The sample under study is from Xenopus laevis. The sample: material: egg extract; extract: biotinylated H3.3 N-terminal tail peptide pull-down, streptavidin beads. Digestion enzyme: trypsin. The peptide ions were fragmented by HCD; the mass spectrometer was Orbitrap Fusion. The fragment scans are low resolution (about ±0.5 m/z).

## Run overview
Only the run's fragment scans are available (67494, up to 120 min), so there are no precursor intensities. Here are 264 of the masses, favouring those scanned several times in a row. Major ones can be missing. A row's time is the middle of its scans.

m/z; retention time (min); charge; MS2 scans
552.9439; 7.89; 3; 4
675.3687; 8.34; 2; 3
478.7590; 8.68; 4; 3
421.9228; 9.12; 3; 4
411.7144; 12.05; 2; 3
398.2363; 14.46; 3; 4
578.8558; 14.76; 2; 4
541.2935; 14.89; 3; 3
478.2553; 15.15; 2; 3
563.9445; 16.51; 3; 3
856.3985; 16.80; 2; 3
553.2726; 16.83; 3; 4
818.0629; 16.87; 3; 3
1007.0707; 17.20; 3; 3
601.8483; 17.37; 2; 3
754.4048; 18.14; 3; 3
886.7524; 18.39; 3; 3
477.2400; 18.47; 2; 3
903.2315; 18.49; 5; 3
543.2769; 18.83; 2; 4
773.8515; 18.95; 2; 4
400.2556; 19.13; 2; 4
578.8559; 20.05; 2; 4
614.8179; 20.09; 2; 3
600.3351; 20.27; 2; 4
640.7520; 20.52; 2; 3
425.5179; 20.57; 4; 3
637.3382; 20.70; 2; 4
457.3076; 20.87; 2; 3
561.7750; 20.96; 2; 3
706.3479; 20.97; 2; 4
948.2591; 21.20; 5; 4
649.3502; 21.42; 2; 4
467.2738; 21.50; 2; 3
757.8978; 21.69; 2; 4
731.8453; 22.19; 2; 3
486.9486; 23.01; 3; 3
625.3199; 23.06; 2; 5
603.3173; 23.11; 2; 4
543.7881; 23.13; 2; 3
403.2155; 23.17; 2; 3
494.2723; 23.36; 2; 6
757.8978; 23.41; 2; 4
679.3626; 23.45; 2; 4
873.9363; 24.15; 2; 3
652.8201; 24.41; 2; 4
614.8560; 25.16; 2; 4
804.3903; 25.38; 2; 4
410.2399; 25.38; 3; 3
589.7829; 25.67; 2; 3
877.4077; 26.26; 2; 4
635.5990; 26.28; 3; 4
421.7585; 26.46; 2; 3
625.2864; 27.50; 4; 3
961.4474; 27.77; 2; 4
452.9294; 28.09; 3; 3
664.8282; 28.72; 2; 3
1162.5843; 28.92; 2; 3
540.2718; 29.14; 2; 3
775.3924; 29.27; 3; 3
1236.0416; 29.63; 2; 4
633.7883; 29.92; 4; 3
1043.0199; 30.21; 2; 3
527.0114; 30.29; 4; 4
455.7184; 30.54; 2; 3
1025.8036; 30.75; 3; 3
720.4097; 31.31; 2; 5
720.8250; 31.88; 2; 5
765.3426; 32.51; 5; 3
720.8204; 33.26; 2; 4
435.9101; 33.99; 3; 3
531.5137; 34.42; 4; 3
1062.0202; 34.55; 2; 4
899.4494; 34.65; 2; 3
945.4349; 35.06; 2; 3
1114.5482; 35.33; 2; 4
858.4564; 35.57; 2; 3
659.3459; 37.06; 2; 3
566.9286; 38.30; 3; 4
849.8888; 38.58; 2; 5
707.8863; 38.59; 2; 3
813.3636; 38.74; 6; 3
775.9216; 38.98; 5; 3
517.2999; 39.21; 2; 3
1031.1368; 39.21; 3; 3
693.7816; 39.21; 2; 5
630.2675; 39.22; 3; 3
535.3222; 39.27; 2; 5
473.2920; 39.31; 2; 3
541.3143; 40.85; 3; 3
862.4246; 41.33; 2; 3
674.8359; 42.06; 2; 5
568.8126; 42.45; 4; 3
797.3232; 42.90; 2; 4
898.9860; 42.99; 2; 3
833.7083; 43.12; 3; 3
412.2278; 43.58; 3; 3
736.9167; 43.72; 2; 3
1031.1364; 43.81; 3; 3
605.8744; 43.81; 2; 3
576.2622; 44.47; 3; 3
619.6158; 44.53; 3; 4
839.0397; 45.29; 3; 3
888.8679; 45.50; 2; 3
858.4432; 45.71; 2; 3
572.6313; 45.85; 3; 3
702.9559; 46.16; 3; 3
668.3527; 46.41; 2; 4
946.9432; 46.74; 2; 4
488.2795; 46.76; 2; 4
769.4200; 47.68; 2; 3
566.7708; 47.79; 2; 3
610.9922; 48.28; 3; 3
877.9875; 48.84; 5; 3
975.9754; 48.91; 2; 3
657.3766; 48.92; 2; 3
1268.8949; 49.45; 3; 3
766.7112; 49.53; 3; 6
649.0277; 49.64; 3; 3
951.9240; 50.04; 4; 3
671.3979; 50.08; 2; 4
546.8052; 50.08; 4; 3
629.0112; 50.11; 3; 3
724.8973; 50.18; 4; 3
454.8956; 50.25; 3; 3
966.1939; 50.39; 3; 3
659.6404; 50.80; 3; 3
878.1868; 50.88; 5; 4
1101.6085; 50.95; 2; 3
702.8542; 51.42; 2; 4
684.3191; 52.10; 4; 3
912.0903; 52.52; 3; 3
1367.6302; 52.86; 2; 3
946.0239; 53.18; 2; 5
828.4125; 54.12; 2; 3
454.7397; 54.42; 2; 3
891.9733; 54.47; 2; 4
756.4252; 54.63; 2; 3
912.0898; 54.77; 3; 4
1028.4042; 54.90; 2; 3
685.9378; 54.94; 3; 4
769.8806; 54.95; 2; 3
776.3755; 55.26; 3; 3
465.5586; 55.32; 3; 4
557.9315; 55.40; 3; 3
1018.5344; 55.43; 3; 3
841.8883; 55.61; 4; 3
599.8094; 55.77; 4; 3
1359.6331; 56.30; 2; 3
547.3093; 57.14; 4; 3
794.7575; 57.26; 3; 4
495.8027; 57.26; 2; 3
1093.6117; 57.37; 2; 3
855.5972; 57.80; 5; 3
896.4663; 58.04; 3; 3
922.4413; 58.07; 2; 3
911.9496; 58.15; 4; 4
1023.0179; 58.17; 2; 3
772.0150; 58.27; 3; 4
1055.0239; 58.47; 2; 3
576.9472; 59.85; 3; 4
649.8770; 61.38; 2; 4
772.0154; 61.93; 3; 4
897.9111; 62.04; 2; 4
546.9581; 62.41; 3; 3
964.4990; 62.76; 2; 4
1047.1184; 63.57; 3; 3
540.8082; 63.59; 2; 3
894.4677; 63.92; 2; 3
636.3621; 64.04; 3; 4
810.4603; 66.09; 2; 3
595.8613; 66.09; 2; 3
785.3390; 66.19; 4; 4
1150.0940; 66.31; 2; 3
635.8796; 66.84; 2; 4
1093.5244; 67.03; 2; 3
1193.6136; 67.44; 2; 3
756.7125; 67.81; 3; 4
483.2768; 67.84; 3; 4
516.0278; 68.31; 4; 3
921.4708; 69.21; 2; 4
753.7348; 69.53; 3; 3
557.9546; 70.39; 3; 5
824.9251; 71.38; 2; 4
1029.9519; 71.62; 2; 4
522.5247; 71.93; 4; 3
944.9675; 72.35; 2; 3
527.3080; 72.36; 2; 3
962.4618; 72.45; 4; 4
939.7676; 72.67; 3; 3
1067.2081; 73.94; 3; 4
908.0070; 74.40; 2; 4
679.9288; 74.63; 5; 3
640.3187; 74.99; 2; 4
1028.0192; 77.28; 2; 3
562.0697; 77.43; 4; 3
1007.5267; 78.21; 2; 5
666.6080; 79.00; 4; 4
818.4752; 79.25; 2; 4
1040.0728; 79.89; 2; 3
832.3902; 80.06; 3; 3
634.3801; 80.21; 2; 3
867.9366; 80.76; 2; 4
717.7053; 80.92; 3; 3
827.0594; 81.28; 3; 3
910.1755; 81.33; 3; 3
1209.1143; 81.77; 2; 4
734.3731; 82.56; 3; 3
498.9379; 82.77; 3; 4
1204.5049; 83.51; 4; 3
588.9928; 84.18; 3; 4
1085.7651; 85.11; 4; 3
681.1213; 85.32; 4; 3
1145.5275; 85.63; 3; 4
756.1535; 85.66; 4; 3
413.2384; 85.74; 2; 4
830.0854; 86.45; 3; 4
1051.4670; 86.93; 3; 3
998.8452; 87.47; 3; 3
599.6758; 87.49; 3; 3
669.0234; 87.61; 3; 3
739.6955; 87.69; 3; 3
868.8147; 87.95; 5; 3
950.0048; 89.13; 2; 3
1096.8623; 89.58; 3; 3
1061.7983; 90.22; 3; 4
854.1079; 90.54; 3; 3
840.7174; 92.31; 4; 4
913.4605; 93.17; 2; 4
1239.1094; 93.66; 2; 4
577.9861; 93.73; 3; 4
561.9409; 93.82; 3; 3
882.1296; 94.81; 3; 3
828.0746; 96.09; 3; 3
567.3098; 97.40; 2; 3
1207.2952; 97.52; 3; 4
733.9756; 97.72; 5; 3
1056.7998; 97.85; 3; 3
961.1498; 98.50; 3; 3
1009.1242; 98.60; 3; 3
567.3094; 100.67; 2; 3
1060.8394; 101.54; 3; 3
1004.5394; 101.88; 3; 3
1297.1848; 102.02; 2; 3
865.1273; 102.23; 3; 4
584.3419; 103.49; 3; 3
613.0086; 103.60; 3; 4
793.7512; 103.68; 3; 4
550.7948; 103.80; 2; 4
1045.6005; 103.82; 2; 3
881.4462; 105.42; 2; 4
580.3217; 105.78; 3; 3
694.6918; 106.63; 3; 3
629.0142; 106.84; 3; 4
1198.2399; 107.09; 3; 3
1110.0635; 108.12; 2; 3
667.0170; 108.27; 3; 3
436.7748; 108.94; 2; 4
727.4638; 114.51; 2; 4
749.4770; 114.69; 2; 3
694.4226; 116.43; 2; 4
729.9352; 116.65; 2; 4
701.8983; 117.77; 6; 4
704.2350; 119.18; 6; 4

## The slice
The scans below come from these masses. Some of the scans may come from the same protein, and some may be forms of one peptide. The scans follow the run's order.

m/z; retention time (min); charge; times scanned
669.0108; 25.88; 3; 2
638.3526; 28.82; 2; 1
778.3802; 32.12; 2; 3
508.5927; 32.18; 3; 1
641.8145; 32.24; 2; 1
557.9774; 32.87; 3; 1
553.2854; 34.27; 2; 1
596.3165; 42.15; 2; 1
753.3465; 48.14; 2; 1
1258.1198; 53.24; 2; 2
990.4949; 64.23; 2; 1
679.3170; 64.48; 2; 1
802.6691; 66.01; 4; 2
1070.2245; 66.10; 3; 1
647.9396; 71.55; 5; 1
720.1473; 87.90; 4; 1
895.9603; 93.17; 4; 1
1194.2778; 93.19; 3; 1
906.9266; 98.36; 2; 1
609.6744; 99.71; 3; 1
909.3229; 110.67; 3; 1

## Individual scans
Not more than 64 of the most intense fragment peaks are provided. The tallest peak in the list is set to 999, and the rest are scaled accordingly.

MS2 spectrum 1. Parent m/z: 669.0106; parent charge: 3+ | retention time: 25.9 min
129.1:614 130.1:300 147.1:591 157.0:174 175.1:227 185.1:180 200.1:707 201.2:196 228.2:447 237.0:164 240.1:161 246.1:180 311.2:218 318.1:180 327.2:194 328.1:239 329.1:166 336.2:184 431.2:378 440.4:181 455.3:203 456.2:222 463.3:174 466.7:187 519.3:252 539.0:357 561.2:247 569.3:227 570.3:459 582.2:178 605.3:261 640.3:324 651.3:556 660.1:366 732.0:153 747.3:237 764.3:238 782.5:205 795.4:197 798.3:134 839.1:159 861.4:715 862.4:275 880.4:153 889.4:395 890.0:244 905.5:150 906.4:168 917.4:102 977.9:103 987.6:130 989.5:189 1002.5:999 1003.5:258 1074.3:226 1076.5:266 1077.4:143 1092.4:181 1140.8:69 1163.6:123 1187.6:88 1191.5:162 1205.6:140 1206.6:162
Candidates:
1) NLTLTEKENTPSTLNSSR, 0.99
From: ribonucleoside-diphosphate reductase (rrm2b.S, Q8AVY2)
Fragment ions: y1-H2O+ = 157.0; y1+ = 175.1; a2+ = 200.1; b2+ = 228.2; b3-H2O+ = 311.2; y8++ = 431.2; y4+ = 463.3; y10++ = 539.0; y13++ = 732.0; y7-NH3+ = 747.3; y7+ = 764.3; y14++ or b7-H2O+ = 782.5; y15++ = 839.1; y8+ = 861.4; y8+ iso1 = 862.4; y16++ = 889.4; y10+ = 1076.5; y10+ iso1 = 1077.4; y11+ = 1205.6

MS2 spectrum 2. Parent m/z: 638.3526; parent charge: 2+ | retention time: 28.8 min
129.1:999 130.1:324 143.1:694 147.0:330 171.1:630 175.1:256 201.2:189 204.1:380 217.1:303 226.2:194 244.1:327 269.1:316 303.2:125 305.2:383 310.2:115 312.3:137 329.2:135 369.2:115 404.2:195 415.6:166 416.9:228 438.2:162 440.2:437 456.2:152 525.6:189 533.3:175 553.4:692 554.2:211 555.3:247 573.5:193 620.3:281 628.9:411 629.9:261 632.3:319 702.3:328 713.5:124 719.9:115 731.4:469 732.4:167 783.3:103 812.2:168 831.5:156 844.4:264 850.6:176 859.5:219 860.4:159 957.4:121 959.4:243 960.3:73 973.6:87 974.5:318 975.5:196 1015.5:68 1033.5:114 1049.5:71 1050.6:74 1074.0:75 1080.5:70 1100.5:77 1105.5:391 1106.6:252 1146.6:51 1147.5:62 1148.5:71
Candidates:
1) AVMDKVVEVTGK, 0.99
From: Phosphoglycerate kinase (pgk1.L, Q6DD48)
Fragment ions: y1-H2O+ = 129.1; a2+ = 143.1; y1+ = 147.0; b2+ = 171.1; y2+ = 204.1; y3+ = 305.2; y4+ = 404.2; y5+ = 533.3; y10++ = 553.4; y6+ = 632.3; y7+ = 731.4; y7+ iso1 = 732.4; a8+ = 844.4; y8+ = 859.5; y9+ = 974.5; y9+ iso1 = 975.5; y10+ = 1105.5; y10+ iso1 = 1106.6

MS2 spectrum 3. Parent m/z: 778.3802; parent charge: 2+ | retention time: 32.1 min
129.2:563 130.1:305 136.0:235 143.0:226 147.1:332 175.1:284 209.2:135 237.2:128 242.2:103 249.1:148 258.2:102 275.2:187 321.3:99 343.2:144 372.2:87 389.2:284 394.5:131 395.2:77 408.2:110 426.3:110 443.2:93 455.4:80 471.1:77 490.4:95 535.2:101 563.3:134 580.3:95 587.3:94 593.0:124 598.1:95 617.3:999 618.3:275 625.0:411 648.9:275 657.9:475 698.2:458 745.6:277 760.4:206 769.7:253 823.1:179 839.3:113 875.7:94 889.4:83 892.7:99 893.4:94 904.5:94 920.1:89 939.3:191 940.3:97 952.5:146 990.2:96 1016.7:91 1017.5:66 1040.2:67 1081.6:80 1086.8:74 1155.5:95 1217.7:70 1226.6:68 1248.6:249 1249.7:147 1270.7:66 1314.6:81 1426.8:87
Candidates:
1) AAVPSIQHC(diox)LDNGAK, 0.85
2) something else, 0.15
From: Phosphoglycerate kinase (pgk1.L, Q6DD48)
Fragment ions: y1-H2O+ or y3-H2O++ = 129.2; b2+ = 143.0; y1+ = 147.1; b3+ = 242.2; y3-NH3+ = 258.2; y3+ = 275.2; b4-H2O+ = 321.3; y4-NH3+ = 372.2; y4+ = 389.2; b5-H2O+ = 408.2; b5+ = 426.3; y6+ = 617.3; y6+ iso1 = 618.3; y12-H2O++ = 648.9; y12++ = 657.9; y13-H2O++ = 698.2; y8+ = 889.4; b9+ = 939.3; b9+ iso1 = 940.3; y11+ = 1217.7; y12+ = 1314.6

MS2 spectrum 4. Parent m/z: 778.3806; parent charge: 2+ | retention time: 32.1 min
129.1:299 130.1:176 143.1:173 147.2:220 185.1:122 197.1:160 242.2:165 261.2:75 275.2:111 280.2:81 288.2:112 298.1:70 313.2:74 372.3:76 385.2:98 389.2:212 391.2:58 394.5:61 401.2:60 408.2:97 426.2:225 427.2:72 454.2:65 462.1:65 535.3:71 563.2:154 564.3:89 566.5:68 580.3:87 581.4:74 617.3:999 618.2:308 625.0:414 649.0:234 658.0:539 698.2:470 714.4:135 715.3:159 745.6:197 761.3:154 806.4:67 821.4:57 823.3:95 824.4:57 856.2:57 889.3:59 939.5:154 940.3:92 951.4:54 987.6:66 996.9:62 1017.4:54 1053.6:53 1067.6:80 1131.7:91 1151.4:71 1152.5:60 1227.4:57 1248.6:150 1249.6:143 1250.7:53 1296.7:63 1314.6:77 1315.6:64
The same precursor as scan 3 and at about the same time. Recurring here: scan 3's b9+, y1+, y3+, y4+, y6+, y8+, y12+ and y12++.
Candidates:
1) AAVPSIQHC(diox)LDNGAK, 0.85
2) something else, 0.15
From: Phosphoglycerate kinase (pgk1.L, Q6DD48)
Fragment ions: y1-H2O+ = 129.1; b2+ = 143.1; y1+ = 147.2; b3+ = 242.2; y3+ = 275.2; y4-NH3+ = 372.3; y4+ = 389.2; b5-H2O+ = 408.2; b5+ = 426.2; b5+ iso1 = 427.2; y6+ = 617.3; y6+ iso1 = 618.2; y12-H2O++ = 649.0; y12++ = 658.0; y8+ = 889.3; b9+ = 939.5; b9+ iso1 = 940.3; y9+ = 1017.4; y12-H2O+ = 1296.7; y12+ = 1314.6; y12+ iso1 = 1315.6

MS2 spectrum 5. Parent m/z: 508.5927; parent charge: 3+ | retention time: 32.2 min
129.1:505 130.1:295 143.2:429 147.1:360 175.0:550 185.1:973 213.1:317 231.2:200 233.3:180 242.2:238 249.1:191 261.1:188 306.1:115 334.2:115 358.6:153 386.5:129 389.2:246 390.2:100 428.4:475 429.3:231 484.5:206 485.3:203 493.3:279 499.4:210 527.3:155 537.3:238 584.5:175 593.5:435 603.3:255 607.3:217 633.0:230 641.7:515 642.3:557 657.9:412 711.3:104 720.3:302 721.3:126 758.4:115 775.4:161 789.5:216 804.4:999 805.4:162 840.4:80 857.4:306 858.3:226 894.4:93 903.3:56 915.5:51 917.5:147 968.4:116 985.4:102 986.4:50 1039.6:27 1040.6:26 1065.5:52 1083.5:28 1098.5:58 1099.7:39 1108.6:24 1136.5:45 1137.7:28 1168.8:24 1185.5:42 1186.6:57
Against scan 3, this peptide measures about 31.99 Da lighter. Shared peaks include scan 3's b2+, b3+, y1+ and y4+. Shifted by that mass, divided by the ion's charge: that scan's y8+ to 857.4, y11+ to 1185.5, y12++ to 642.3.
Candidates:
1) AAVPSIQHCLDNGAK, 0.98
From: Phosphoglycerate kinase (pgk1.L, Q6DD48)
Fragment ions: y1-H2O+ = 129.1; b2+ = 143.2; y1+ = 147.1; b3+ = 242.2; b7++ = 334.2; y4+ = 389.2; y12+++ = 428.4; y9++ = 493.3; y11-H2O++ = 584.5; y11++ = 593.5; y12-H2O++ = 633.0; y12++ = 642.3; y7+ = 720.3; y7+ iso1 = 721.3; b8+ = 804.4; b8+ iso1 = 805.4; y8-NH3+ = 840.4; y8+ = 857.4; y9-NH3+ = 968.4; y9+ = 985.4; y9+ iso1 = 986.4; y10+ = 1098.5; y10+ iso1 = 1099.7; y11+ = 1185.5

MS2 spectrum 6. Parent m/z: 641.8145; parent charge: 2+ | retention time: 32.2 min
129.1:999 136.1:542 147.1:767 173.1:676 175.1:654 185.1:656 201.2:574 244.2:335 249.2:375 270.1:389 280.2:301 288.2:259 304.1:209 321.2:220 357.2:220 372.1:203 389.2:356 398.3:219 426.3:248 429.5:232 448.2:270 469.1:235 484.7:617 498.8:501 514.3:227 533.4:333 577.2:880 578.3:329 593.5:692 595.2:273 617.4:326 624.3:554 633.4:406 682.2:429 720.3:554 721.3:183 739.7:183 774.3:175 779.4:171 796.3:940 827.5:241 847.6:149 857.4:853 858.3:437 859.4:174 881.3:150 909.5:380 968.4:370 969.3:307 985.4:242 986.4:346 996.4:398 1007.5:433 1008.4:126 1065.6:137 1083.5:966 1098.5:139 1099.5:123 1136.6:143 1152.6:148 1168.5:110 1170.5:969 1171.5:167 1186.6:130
Relative to scan 5, the neutral mass is about 241.14 Da lighter. Recurring here: that scan's y1+, y4+, y7+, y8+, y9+, y10+ and y11++.
Candidates:
1) PSIQHCLDNGAK, 0.99
From: Phosphoglycerate kinase (pgk1.L, Q6DD48)
Fragment ions: y1-H2O+ = 129.1; y1+ = 147.1; b2+ = 185.1; a3+ = 270.1; b3-H2O+ = 280.2; y4-NH3+ = 372.1; y4+ = 389.2; a4+ = 398.3; b4+ = 426.3; y8++ = 429.5; b10++ = 533.4; y11++ = 593.5; y6+ = 617.4; y7+ = 720.3; y7+ iso1 = 721.3; b7+ = 779.4; y8+ = 857.4; y8+ iso1 = 858.3; y9+ = 985.4; b10+ = 1065.6; y10+ = 1098.5; y10+ iso1 = 1099.5; b11+ = 1136.6; y11-NH3+ = 1168.5

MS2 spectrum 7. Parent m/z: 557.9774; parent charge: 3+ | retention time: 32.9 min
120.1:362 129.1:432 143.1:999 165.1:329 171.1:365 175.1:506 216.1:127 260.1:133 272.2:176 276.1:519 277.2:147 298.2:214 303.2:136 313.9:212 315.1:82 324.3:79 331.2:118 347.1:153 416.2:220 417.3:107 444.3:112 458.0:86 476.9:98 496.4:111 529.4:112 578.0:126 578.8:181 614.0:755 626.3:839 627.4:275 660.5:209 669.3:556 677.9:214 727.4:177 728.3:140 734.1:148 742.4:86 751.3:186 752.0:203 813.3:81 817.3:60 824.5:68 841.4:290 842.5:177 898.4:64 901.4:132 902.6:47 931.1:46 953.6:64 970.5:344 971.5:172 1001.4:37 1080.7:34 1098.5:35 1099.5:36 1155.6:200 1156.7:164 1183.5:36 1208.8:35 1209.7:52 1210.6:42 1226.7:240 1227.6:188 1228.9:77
Candidates:
1) AVFQAGQENTPILKR, 0.99
From: Sodium/potassium-transporting ATPase subunit alpha-1 (atp1a1, Q92123)
Fragment ions: imm F = 120.1; a2+ = 143.1; b2+ = 171.1; y1+ = 175.1; y2+ = 303.2; y5++ = 313.9; y8+++ = 324.3; y3+ = 416.2; y8-H2O++ = 476.9; y4+ = 529.4; y10++ = 578.8; y11++ = 614.0; y5+ = 626.3; y5+ iso1 = 627.4; y12++ = 677.9; y6+ = 727.4; y13-H2O++ = 742.4; y13++ = 751.3; b8-H2O+ = 813.3; y7-NH3+ = 824.5; y7+ = 841.4; y7+ iso1 = 842.5; y8-NH3+ = 953.6; y8+ = 970.5; y8+ iso1 = 971.5; y9-H2O+ = 1080.7; y9+ = 1098.5; y10+ = 1155.6; y10+ iso1 = 1156.7; y11-NH3+ = 1209.7; y11-NH3+ iso1 = 1210.6; y11+ = 1226.7; y11+ iso1 = 1227.6

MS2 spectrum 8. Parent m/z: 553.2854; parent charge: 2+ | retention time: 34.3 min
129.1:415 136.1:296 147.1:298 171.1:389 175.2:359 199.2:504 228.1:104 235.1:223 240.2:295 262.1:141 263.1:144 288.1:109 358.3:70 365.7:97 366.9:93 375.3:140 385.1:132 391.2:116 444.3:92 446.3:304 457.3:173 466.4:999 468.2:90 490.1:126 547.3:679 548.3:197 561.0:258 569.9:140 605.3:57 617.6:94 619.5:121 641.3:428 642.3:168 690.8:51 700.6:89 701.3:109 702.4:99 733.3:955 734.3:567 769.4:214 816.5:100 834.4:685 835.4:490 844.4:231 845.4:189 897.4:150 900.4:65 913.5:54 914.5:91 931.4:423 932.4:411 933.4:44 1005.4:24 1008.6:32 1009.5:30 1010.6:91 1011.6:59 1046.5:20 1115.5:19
Candidates:
1) SSPTWTALSR, 0.99
From: Sodium/potassium-transporting ATPase subunit alpha-1 (atp1a1, Q92123)
Fragment ions: a2+ = 147.1; y1+ = 175.2; y2+ = 262.1; y3+ = 375.3; y4+ = 446.3; y8++ = 466.4; y5+ = 547.3; y5+ iso1 = 548.3; y6+ = 733.3; y6+ iso1 = 734.3; y7-H2O+ or a8+ = 816.5; y7+ = 834.4; b8+ = 844.4; y8+ or b9+ = 931.4

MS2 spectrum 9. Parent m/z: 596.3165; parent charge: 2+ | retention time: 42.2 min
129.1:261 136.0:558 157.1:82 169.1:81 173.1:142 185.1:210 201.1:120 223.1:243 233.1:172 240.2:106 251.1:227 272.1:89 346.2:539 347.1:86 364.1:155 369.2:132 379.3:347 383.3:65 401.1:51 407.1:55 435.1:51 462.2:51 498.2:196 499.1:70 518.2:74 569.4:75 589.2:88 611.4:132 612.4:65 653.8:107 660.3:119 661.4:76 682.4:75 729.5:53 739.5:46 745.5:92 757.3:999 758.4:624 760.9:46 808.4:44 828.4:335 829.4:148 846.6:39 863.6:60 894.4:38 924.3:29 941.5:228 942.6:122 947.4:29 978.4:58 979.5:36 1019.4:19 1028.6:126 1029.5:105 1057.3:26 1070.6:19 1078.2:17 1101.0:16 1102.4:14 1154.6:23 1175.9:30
Candidates:
1) YSLAPAAEELK, 0.99
From: Phosphoglycerate kinase (pgk1.L, Q6DD48)
Fragment ions: y1-H2O+ = 129.1; a2+ = 223.1; b2-H2O+ = 233.1; b2+ = 251.1; b3-H2O+ = 346.2; b3+ = 364.1; y7++ = 379.3; a4+ = 407.1; b4+ = 435.1; y9-H2O++ = 462.2; y4+ = 518.2; y5+ = 589.2; y6+ = 660.3; y7-H2O+ = 739.5; y7+ = 757.3; y7+ iso1 = 758.4; y8+ = 828.4; y8+ iso1 = 829.4; y9+ = 941.5; y9+ iso1 = 942.6; y10+ = 1028.6

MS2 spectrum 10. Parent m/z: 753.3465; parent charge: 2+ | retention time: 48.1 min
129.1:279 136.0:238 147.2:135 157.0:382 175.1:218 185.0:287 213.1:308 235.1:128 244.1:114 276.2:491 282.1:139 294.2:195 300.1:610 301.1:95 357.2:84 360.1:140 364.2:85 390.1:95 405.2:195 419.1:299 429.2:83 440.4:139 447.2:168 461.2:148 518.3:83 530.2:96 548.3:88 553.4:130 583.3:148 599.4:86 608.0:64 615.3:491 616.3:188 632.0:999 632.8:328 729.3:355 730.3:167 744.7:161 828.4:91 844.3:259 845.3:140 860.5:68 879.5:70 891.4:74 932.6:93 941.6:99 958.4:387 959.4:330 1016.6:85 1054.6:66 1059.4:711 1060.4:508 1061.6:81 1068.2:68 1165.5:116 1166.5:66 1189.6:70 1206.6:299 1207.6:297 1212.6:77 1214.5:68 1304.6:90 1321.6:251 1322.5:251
Candidates:
1) SPDFTNDNPLETR, 0.99
From: a variant or close relative of Sodium/potassium-transporting ATPase subunit alpha-1 (atp1a1, Q92123)
Fragment ions: a2+ = 157.0; y1+ = 175.1; b2+ = 185.0; y2+ = 276.2; b3-H2O+ = 282.1; b3+ = 300.1; y3+ = 405.2; a4+ = 419.1; b4-H2O+ = 429.2; b4+ = 447.2; y4+ = 518.3; b5-H2O+ = 530.2; b5+ = 548.3; y5+ = 615.3; y5+ iso1 = 616.3; y6+ = 729.3; y6+ iso1 = 730.3; y7+ = 844.3; y7+ iso1 = 845.3; b8+ = 891.4; y8+ = 958.4; y9+ = 1059.4; y9+ iso1 = 1060.4; y10-NH3+ = 1189.6; y10+ = 1206.6; b11-H2O+ = 1212.6; y11+ = 1321.6; y11+ iso1 = 1322.5

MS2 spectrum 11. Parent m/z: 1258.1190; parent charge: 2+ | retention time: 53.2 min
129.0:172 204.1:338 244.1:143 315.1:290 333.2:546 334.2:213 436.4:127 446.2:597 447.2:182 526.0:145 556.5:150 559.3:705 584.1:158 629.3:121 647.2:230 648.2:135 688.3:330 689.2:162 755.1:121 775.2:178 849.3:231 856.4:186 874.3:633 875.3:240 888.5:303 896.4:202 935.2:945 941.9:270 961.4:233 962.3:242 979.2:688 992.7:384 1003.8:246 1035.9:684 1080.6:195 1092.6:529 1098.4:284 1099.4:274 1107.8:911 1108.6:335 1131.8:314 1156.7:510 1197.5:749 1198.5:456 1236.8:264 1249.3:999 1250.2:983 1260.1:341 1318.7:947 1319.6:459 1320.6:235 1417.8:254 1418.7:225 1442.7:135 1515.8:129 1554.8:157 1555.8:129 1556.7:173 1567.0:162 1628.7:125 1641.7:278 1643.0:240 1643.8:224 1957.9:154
Candidates:
1) WDTEDKVSHVSTGGGASLELLEGK, 0.99
From: Phosphoglycerate kinase (pgk1.L, Q6DD48)
Fragment ions: y1-H2O+ = 129.0; y2+ = 204.1; y3-H2O+ = 315.1; y3+ = 333.2; y4+ = 446.2; y4+ iso1 = 447.2; y5+ = 559.3; b5-H2O+ = 629.3; b5+ = 647.2; y6+ = 688.3; y6+ iso1 = 689.2; b6+ = 775.2; b7-H2O+ = 856.4; b7+ = 874.3; b7+ iso1 = 875.3; y8+ = 888.5; y19++ = 935.2; b8+ = 961.4; b19++ = 979.2; y20++ = 992.7; b20++ = 1035.9; b9+ = 1098.4; y22++ = 1107.8; b22++ = 1156.7; b10+ = 1197.5; b10+ iso1 = 1198.5; p-H2O++ = 1249.3; y14+ = 1318.7; y14+ iso1 = 1319.6; y15+ = 1417.8; y15+ iso1 = 1418.7; b13+ = 1442.7; y16+ = 1554.8; y16+ iso1 = 1555.8; b15+ = 1556.7; y17+ = 1641.7

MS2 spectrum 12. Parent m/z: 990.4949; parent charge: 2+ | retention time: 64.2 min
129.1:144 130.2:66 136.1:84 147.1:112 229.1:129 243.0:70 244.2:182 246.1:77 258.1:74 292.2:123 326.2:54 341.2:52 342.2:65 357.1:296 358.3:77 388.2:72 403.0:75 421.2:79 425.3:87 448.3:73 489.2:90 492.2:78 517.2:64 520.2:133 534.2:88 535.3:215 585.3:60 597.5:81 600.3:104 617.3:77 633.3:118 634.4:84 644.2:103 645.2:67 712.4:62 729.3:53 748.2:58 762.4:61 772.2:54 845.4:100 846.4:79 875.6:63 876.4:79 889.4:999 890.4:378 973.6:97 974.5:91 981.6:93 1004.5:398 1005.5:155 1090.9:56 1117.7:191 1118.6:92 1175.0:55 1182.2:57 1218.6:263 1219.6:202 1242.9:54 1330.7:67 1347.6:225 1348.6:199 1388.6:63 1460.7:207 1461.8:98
Candidates:
1) VEQYLETIDPGTVSSDVK, 0.99
From: Calmodulin-regulated spectrin-associated protein 1-like isoform X1 (LOC108698179, A0A8J1LHX2)
Fragment ions: y1-H2O+ = 129.1; imm Y = 136.1; y1+ = 147.1; b2+ = 229.1; y2+ = 246.1; b3+ = 357.1; b3+ iso1 = 358.3; y4+ = 448.3; a4+ = 492.2; y5-H2O+ = 517.2; b4+ = 520.2; y5+ = 535.3; y6-NH3+ = 617.3; b5+ = 633.3; y6+ = 634.4; b6+ = 762.4; b7-H2O+ = 845.4; y16++ = 876.4; y9+ = 889.4; y9+ iso1 = 890.4; p-H2O++ = 981.6; y10+ = 1004.5; y10+ iso1 = 1005.5; y11+ = 1117.7; y11+ iso1 = 1118.6; y12+ = 1218.6; y12+ iso1 = 1219.6; y13-NH3+ = 1330.7; y13+ = 1347.6; y13+ iso1 = 1348.6; y14+ = 1460.7; y14+ iso1 = 1461.8

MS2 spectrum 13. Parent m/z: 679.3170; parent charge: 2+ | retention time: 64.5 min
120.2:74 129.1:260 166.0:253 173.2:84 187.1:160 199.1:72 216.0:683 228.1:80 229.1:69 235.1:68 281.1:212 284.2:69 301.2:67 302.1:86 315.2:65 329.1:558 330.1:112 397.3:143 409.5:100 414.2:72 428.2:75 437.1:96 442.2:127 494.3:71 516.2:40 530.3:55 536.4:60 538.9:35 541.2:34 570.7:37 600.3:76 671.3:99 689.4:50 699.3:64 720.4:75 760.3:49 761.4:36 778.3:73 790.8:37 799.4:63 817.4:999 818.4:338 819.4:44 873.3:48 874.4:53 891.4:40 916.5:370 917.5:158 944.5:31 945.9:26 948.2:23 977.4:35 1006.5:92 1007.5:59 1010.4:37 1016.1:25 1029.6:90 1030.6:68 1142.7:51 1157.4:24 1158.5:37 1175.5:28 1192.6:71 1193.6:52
Candidates:
1) AKDNTFTLDADF, 0.99
From: ribonucleoside-diphosphate reductase (rrm2b.S, Q8AVY2)
Fragment ions: imm F = 120.2; y1+ = 166.0; y2+ = 281.1; b3+ = 315.2; b5+ = 530.3; p-NH3++ = 671.3; b7-H2O+ = 760.3; b7+ = 778.3; b8-H2O+ = 873.3; b8-NH3+ = 874.4; b8+ = 891.4; b9+ = 1006.5; b9+ iso1 = 1007.5; y10+ = 1158.5; b11-NH3+ = 1175.5; b11+ = 1192.6; b11+ iso1 = 1193.6

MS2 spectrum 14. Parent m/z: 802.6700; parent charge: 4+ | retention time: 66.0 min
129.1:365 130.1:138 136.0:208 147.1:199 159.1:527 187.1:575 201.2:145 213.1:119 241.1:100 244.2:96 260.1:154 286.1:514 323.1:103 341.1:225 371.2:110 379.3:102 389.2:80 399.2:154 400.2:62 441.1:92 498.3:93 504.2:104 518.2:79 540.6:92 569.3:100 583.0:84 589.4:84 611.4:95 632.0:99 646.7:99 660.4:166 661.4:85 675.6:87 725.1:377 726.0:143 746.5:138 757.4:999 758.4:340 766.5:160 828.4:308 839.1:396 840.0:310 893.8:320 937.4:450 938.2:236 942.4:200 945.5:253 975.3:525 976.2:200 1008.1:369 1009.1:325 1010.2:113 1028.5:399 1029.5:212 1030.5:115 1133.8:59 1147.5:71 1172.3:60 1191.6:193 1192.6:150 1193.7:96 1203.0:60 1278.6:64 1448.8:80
Compared with scan 9, this peptide measures about 2016.03 Da heavier. The peaks in common include scan 9's y4+, y7+, y7++, y8+ and y10+.
Candidates:
1) SVVLMSHLGRPDGVPMPDKYSLAPAAEELK, 0.99
From: Phosphoglycerate kinase (pgk1.L, Q6DD48)
Fragment ions: y1-H2O+ = 129.1; imm Y = 136.0; y1+ = 147.1; a2+ = 159.1; b2+ = 187.1; y2+ = 260.1; b3+ = 286.1; y3-H2O+ or a4+ = 371.2; y7++ = 379.3; y3+ = 389.2; b4+ = 399.2; y4+ = 518.2; b11++ or y5+ = 589.4; y6+ or y12++ = 660.4; b13++ = 675.6; b14++ = 725.1; y7+ = 757.4; y7+ iso1 = 758.4; y14++ = 766.5; y8+ = 828.4; b16++ = 839.1; y25+++ = 893.8; y26+++ = 937.4; y28+++ = 1008.1; y10+ = 1028.5; y10+ iso1 = 1029.5; y11+ = 1191.6; y11+ iso1 = 1192.6; b14+ = 1448.8

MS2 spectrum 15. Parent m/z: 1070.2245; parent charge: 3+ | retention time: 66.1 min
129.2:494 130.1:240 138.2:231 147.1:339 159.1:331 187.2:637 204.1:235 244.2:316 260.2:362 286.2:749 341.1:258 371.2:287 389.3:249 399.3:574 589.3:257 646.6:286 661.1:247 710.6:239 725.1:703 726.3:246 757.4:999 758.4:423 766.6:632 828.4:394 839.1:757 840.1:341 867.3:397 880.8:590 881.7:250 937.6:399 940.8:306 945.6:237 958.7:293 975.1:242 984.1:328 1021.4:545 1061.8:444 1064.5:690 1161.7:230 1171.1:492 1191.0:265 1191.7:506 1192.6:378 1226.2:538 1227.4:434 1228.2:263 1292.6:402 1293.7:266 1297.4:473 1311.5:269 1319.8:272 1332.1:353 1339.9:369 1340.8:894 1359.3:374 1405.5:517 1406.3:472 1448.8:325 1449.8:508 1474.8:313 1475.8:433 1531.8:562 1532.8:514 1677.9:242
Candidates:
1) SVVLMSHLGRPDGVPMPDKYSLAPAAEELK picked at isotope +1, 0.99
From: Phosphoglycerate kinase (pgk1.L, Q6DD48)
Fragment ions: y1-H2O+ = 129.2; y1+ = 147.1; a2+ = 159.1; b2+ = 187.2; y2+ = 260.2; b3+ = 286.2; y3-H2O+ or a4+ = 371.2; y3+ = 389.3; b4+ = 399.3; b14++ = 725.1; y7+ = 757.4; y7+ iso1 = 758.4; y14++ = 766.6; y8+ = 828.4; b16++ = 839.1; y16++ = 880.8; b27+++ = 940.8; y18++ = 958.7; y27+++ = 975.1; b29+++ = 1021.4; y20++ = 1064.5; y22++ = 1171.1; b22++ = 1191.0; y11+ = 1191.7; y11+ iso1 = 1192.6; b23++ = 1226.2; b12+ = 1292.6; b12+ iso1 = 1293.7; y12+ = 1319.8; y25++ = 1339.9; y26++ = 1405.5; b14+ = 1448.8; b28++ = 1474.8; y14+ = 1531.8; y14+ iso1 = 1532.8

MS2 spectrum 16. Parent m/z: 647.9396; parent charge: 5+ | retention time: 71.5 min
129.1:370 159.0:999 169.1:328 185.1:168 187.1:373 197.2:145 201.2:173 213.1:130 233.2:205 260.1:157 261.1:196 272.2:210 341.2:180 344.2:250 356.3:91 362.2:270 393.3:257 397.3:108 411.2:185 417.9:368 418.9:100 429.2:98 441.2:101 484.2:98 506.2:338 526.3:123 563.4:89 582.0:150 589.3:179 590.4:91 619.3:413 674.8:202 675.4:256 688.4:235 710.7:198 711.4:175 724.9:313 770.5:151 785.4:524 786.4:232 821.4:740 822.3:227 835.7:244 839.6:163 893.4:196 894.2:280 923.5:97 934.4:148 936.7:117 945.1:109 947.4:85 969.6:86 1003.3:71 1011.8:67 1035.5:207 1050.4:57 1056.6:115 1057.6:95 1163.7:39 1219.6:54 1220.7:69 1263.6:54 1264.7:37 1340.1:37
Candidates:
1) SVVLMSHLGRPDGVPMPDKYSLAPVAEELK, 0.90
From: a variant or close relative of Phosphoglycerate kinase (pgk1.L, Q6DD48)
Fragment ions: y1-H2O+ = 129.1; a2+ = 159.0; b2-H2O+ = 169.1; b2+ = 187.1; y2+ = 260.1; y7++ = 393.3; y5+ = 589.3; y5+ iso1 = 590.4; b13++ = 675.4; y6+ = 688.4; b14++ = 724.9; y7+ = 785.4; y7+ iso1 = 786.4; b18++ = 945.1; y9+ = 969.6; y29+++ = 1050.4; y10+ = 1056.6; y10+ iso1 = 1057.6; y11+ = 1219.6

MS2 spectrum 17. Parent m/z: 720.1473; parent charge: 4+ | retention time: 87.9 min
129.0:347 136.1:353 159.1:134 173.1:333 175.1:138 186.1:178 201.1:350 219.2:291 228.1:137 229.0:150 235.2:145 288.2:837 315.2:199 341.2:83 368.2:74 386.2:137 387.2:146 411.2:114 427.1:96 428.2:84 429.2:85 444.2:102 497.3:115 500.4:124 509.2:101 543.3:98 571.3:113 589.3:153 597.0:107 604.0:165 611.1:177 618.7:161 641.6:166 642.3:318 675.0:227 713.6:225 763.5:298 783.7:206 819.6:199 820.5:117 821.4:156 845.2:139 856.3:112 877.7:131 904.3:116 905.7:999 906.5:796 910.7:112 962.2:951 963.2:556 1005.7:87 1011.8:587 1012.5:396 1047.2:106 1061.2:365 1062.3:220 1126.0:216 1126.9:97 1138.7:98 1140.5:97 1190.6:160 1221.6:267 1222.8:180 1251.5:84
Candidates:
1) LSINAEEVVLGDLVEVKGGDRIPADLR, 0.99
From: Sodium/potassium-transporting ATPase subunit alpha-1 (atp1a1, Q92123)
Fragment ions: a2+ = 173.1; y1+ = 175.1; b2+ = 201.1; y2+ = 288.2; y3-NH3+ = 386.2; b4-NH3+ = 411.2; y14+++ = 509.2; y5+ = 571.3; y19+++ = 675.0; y13++ = 713.6; y15++ = 819.6; b8+ = 856.3; y17++ = 905.7; y18++ or b19++ = 962.2; y19++ = 1011.8; y20++ = 1061.2; y21++ = 1126.0; y22++ = 1190.6

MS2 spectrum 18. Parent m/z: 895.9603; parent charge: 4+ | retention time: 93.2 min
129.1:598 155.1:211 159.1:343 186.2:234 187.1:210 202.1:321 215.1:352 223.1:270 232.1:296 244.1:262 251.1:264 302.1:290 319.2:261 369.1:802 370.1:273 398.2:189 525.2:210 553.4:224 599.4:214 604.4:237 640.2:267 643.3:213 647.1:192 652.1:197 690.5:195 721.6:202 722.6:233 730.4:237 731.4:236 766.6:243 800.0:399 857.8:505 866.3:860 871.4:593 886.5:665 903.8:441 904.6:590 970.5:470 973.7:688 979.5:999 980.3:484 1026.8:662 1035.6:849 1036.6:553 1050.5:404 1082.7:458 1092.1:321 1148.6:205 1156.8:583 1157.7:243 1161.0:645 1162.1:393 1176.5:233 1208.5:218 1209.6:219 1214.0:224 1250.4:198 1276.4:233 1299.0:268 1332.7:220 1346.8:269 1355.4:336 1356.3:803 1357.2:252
Candidates:
1) WDTEDKVSHVSTGGGASLELLEGKVLPGVDALSNV picked at isotope +1, 0.90
From: Phosphoglycerate kinase (pgk1.L, Q6DD48)
Fragment ions: imm W = 159.1; y2+ = 232.1; b2+ = 302.1; y3+ = 319.2; b10++ = 599.4; b5+ = 647.1; b17++ = 857.8; b25+++ = 866.3; y9+ = 871.4; b26+++ = 903.8; b30+++ or b20-H2O++ = 1026.8; b20++ = 1035.6; b31+++ = 1050.5; b21++ = 1092.1; y24++ = 1148.6; b22++ = 1156.8; b25++ = 1299.0; b26++ = 1355.4

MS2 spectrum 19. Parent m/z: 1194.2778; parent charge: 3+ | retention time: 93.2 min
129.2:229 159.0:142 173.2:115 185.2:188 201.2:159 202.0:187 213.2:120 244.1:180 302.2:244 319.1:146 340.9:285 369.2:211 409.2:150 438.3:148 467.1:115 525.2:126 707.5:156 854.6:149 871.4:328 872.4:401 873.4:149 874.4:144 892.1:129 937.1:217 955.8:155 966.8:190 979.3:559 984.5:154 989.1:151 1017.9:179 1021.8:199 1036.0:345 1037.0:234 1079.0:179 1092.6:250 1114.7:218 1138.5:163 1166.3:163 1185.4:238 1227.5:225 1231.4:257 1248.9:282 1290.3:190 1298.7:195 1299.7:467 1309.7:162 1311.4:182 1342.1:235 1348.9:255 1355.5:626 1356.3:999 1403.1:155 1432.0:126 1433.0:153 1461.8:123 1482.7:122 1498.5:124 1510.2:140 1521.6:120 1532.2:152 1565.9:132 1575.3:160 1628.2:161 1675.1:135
Candidates:
1) WDTEDKVSHVSTGGGASLELLEGKVLPGVDALSNV picked at isotope +1, 0.90
From: Phosphoglycerate kinase (pgk1.L, Q6DD48)
Fragment ions: imm W = 159.0; b2+ or y3-NH3+ = 302.2; y3+ = 319.1; y9+ = 871.4; b19++ = 979.3; y10+ = 984.5; b23++ = 1185.4; b25++ = 1298.7; b26++ = 1355.5; b28++ = 1432.0; b14-NH3+ = 1482.7; b31-H2O++ = 1565.9; b33++ = 1675.1

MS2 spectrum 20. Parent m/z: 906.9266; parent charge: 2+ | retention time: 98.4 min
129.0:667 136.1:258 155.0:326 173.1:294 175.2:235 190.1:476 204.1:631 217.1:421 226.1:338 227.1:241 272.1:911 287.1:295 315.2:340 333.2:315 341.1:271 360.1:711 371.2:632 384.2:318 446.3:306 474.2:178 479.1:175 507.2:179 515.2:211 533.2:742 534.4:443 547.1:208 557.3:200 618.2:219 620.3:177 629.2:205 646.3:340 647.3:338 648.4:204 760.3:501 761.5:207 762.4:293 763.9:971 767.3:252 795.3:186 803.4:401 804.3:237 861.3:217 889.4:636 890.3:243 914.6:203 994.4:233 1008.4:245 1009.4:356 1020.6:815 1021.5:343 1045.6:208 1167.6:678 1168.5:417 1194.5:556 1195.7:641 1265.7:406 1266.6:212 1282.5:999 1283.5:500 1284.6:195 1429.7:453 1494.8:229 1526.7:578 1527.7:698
Candidates:
1) ATNPFDFMENISLEGK, 0.99
From: ribonucleoside-diphosphate reductase (rrm2b.S, Q8AVY2)
Fragment ions: y1-H2O+ = 129.0; b2-H2O+ = 155.0; b2+ = 173.1; y2+ = 204.1; b3+ = 287.1; y3+ = 333.2; b4+ = 384.2; y4+ = 446.3; y5-H2O+ = 515.2; y5+ = 533.2; a6+ = 618.2; b6-NH3+ = 629.2; b6+ or y6+ = 646.3; y7+ = 760.3; y7+ iso1 = 761.5; y13++ = 763.9; y8+ = 889.4; y8+ iso1 = 890.3; y9+ = 1020.6; y9+ iso1 = 1021.5; y10+ = 1167.6; y10+ iso1 = 1168.5; y11+ = 1282.5; y11+ iso1 = 1283.5; y12+ = 1429.7; y13+ = 1526.7

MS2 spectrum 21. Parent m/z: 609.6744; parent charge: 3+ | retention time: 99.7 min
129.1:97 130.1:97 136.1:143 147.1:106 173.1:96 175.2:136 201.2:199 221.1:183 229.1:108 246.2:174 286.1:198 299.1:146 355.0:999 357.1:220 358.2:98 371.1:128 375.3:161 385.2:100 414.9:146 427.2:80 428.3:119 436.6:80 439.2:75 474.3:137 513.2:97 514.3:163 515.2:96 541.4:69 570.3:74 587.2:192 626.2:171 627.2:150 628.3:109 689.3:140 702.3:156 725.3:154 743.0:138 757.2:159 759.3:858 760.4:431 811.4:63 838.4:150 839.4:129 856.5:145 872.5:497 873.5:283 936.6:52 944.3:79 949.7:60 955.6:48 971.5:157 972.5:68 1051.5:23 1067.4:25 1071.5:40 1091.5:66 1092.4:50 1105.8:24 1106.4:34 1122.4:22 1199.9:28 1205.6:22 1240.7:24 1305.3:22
Candidates:
1) LSINAEEVVLGDLVEVK, 0.99
From: Sodium/potassium-transporting ATPase subunit alpha-1 (atp1a1, Q92123)
Fragment ions: y1-H2O+ = 129.1; y1-NH3+ = 130.1; y1+ = 147.1; a2+ = 173.1; b2+ = 201.2; y2-NH3+ = 229.1; y2+ = 246.2; a3+ = 286.1; y3-H2O+ = 357.1; y3+ = 375.3; y8++ = 436.6; y4+ = 474.3; y5-NH3+ = 570.3; y5+ = 587.2; y6+ = 702.3; b7+ = 757.2; y7+ = 759.3; y7+ iso1 = 760.4; b8-H2O+ = 838.4; b8+ = 856.5; y8+ = 872.5; y8+ iso1 = 873.5; b9+ = 955.6; y9+ = 971.5; y9+ iso1 = 972.5; b10-NH3+ = 1051.5; b12+ = 1240.7

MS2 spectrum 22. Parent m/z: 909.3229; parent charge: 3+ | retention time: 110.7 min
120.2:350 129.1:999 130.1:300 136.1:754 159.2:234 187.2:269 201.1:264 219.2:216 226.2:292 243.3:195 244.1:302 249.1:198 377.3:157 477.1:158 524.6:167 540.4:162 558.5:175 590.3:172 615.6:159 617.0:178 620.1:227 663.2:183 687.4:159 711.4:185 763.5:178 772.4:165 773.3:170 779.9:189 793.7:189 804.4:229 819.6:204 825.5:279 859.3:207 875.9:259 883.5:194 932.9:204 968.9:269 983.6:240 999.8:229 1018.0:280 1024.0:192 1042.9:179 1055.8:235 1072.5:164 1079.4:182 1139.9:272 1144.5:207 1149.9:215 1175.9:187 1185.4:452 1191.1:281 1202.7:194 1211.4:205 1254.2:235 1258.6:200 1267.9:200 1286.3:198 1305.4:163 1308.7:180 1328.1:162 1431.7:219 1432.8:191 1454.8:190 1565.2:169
Candidates: no peptide assigned

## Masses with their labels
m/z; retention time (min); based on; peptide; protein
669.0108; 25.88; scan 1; NLTLTEKENTPSTLNSSR; rrm2b.S
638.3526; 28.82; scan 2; AVMDKVVEVTGK; pgk1.L
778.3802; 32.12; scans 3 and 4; AAVPSIQHC(diox)LDNGAK; pgk1.L
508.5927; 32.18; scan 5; AAVPSIQHCLDNGAK; pgk1.L
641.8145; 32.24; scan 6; PSIQHCLDNGAK; pgk1.L
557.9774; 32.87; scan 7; AVFQAGQENTPILKR; atp1a1
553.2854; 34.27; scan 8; SSPTWTALSR; atp1a1
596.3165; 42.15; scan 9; YSLAPAAEELK; pgk1.L
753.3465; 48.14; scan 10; SPDFTNDNPLETR; a variant or close relative of atp1a1
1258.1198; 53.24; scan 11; WDTEDKVSHVSTGGGASLELLEGK; pgk1.L
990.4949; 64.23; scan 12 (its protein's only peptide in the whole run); VEQYLETIDPGTVSSDVK; Calmodulin-regulated spectrin-associated protein 1-like isoform X1 (A0A8J1LHX2) (rests on one peptide)
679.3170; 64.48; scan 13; AKDNTFTLDADF; rrm2b.S
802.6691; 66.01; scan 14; SVVLMSHLGRPDGVPMPDKYSLAPAAEELK; pgk1.L
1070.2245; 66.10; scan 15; SVVLMSHLGRPDGVPMPDKYSLAPAAEELK picked at isotope +1; pgk1.L
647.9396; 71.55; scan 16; SVVLMSHLGRPDGVPMPDKYSLAPVAEELK; a variant or close relative of pgk1.L
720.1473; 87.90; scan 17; LSINAEEVVLGDLVEVKGGDRIPADLR; atp1a1
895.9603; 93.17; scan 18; WDTEDKVSHVSTGGGASLELLEGKVLPGVDALSNV picked at isotope +1; pgk1.L
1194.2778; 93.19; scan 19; WDTEDKVSHVSTGGGASLELLEGKVLPGVDALSNV picked at isotope +1; pgk1.L
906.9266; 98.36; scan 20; ATNPFDFMENISLEGK; rrm2b.S
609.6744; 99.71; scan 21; LSINAEEVVLGDLVEVK; atp1a1
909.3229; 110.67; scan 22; unlabelled; -

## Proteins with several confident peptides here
- Scans 1, 13 and 20: 3 peptides of ribonucleoside-diphosphate reductase (rrm2b.S, Q8AVY2). These scans cover residues 20-37, 340-355 and 375-386 of its 386 residues.
- Scans 2, 3, 4, 5, 6, 9, 11, 14, 15, 16, 18 and 19: 8 peptides of Phosphoglycerate kinase (pgk1.L, Q6DD48) or of its close relatives.
- Scans 7, 8, 10, 17 and 21: 5 peptides of Sodium/potassium-transporting ATPase subunit alpha-1 (atp1a1, Q92123) or of its close relatives.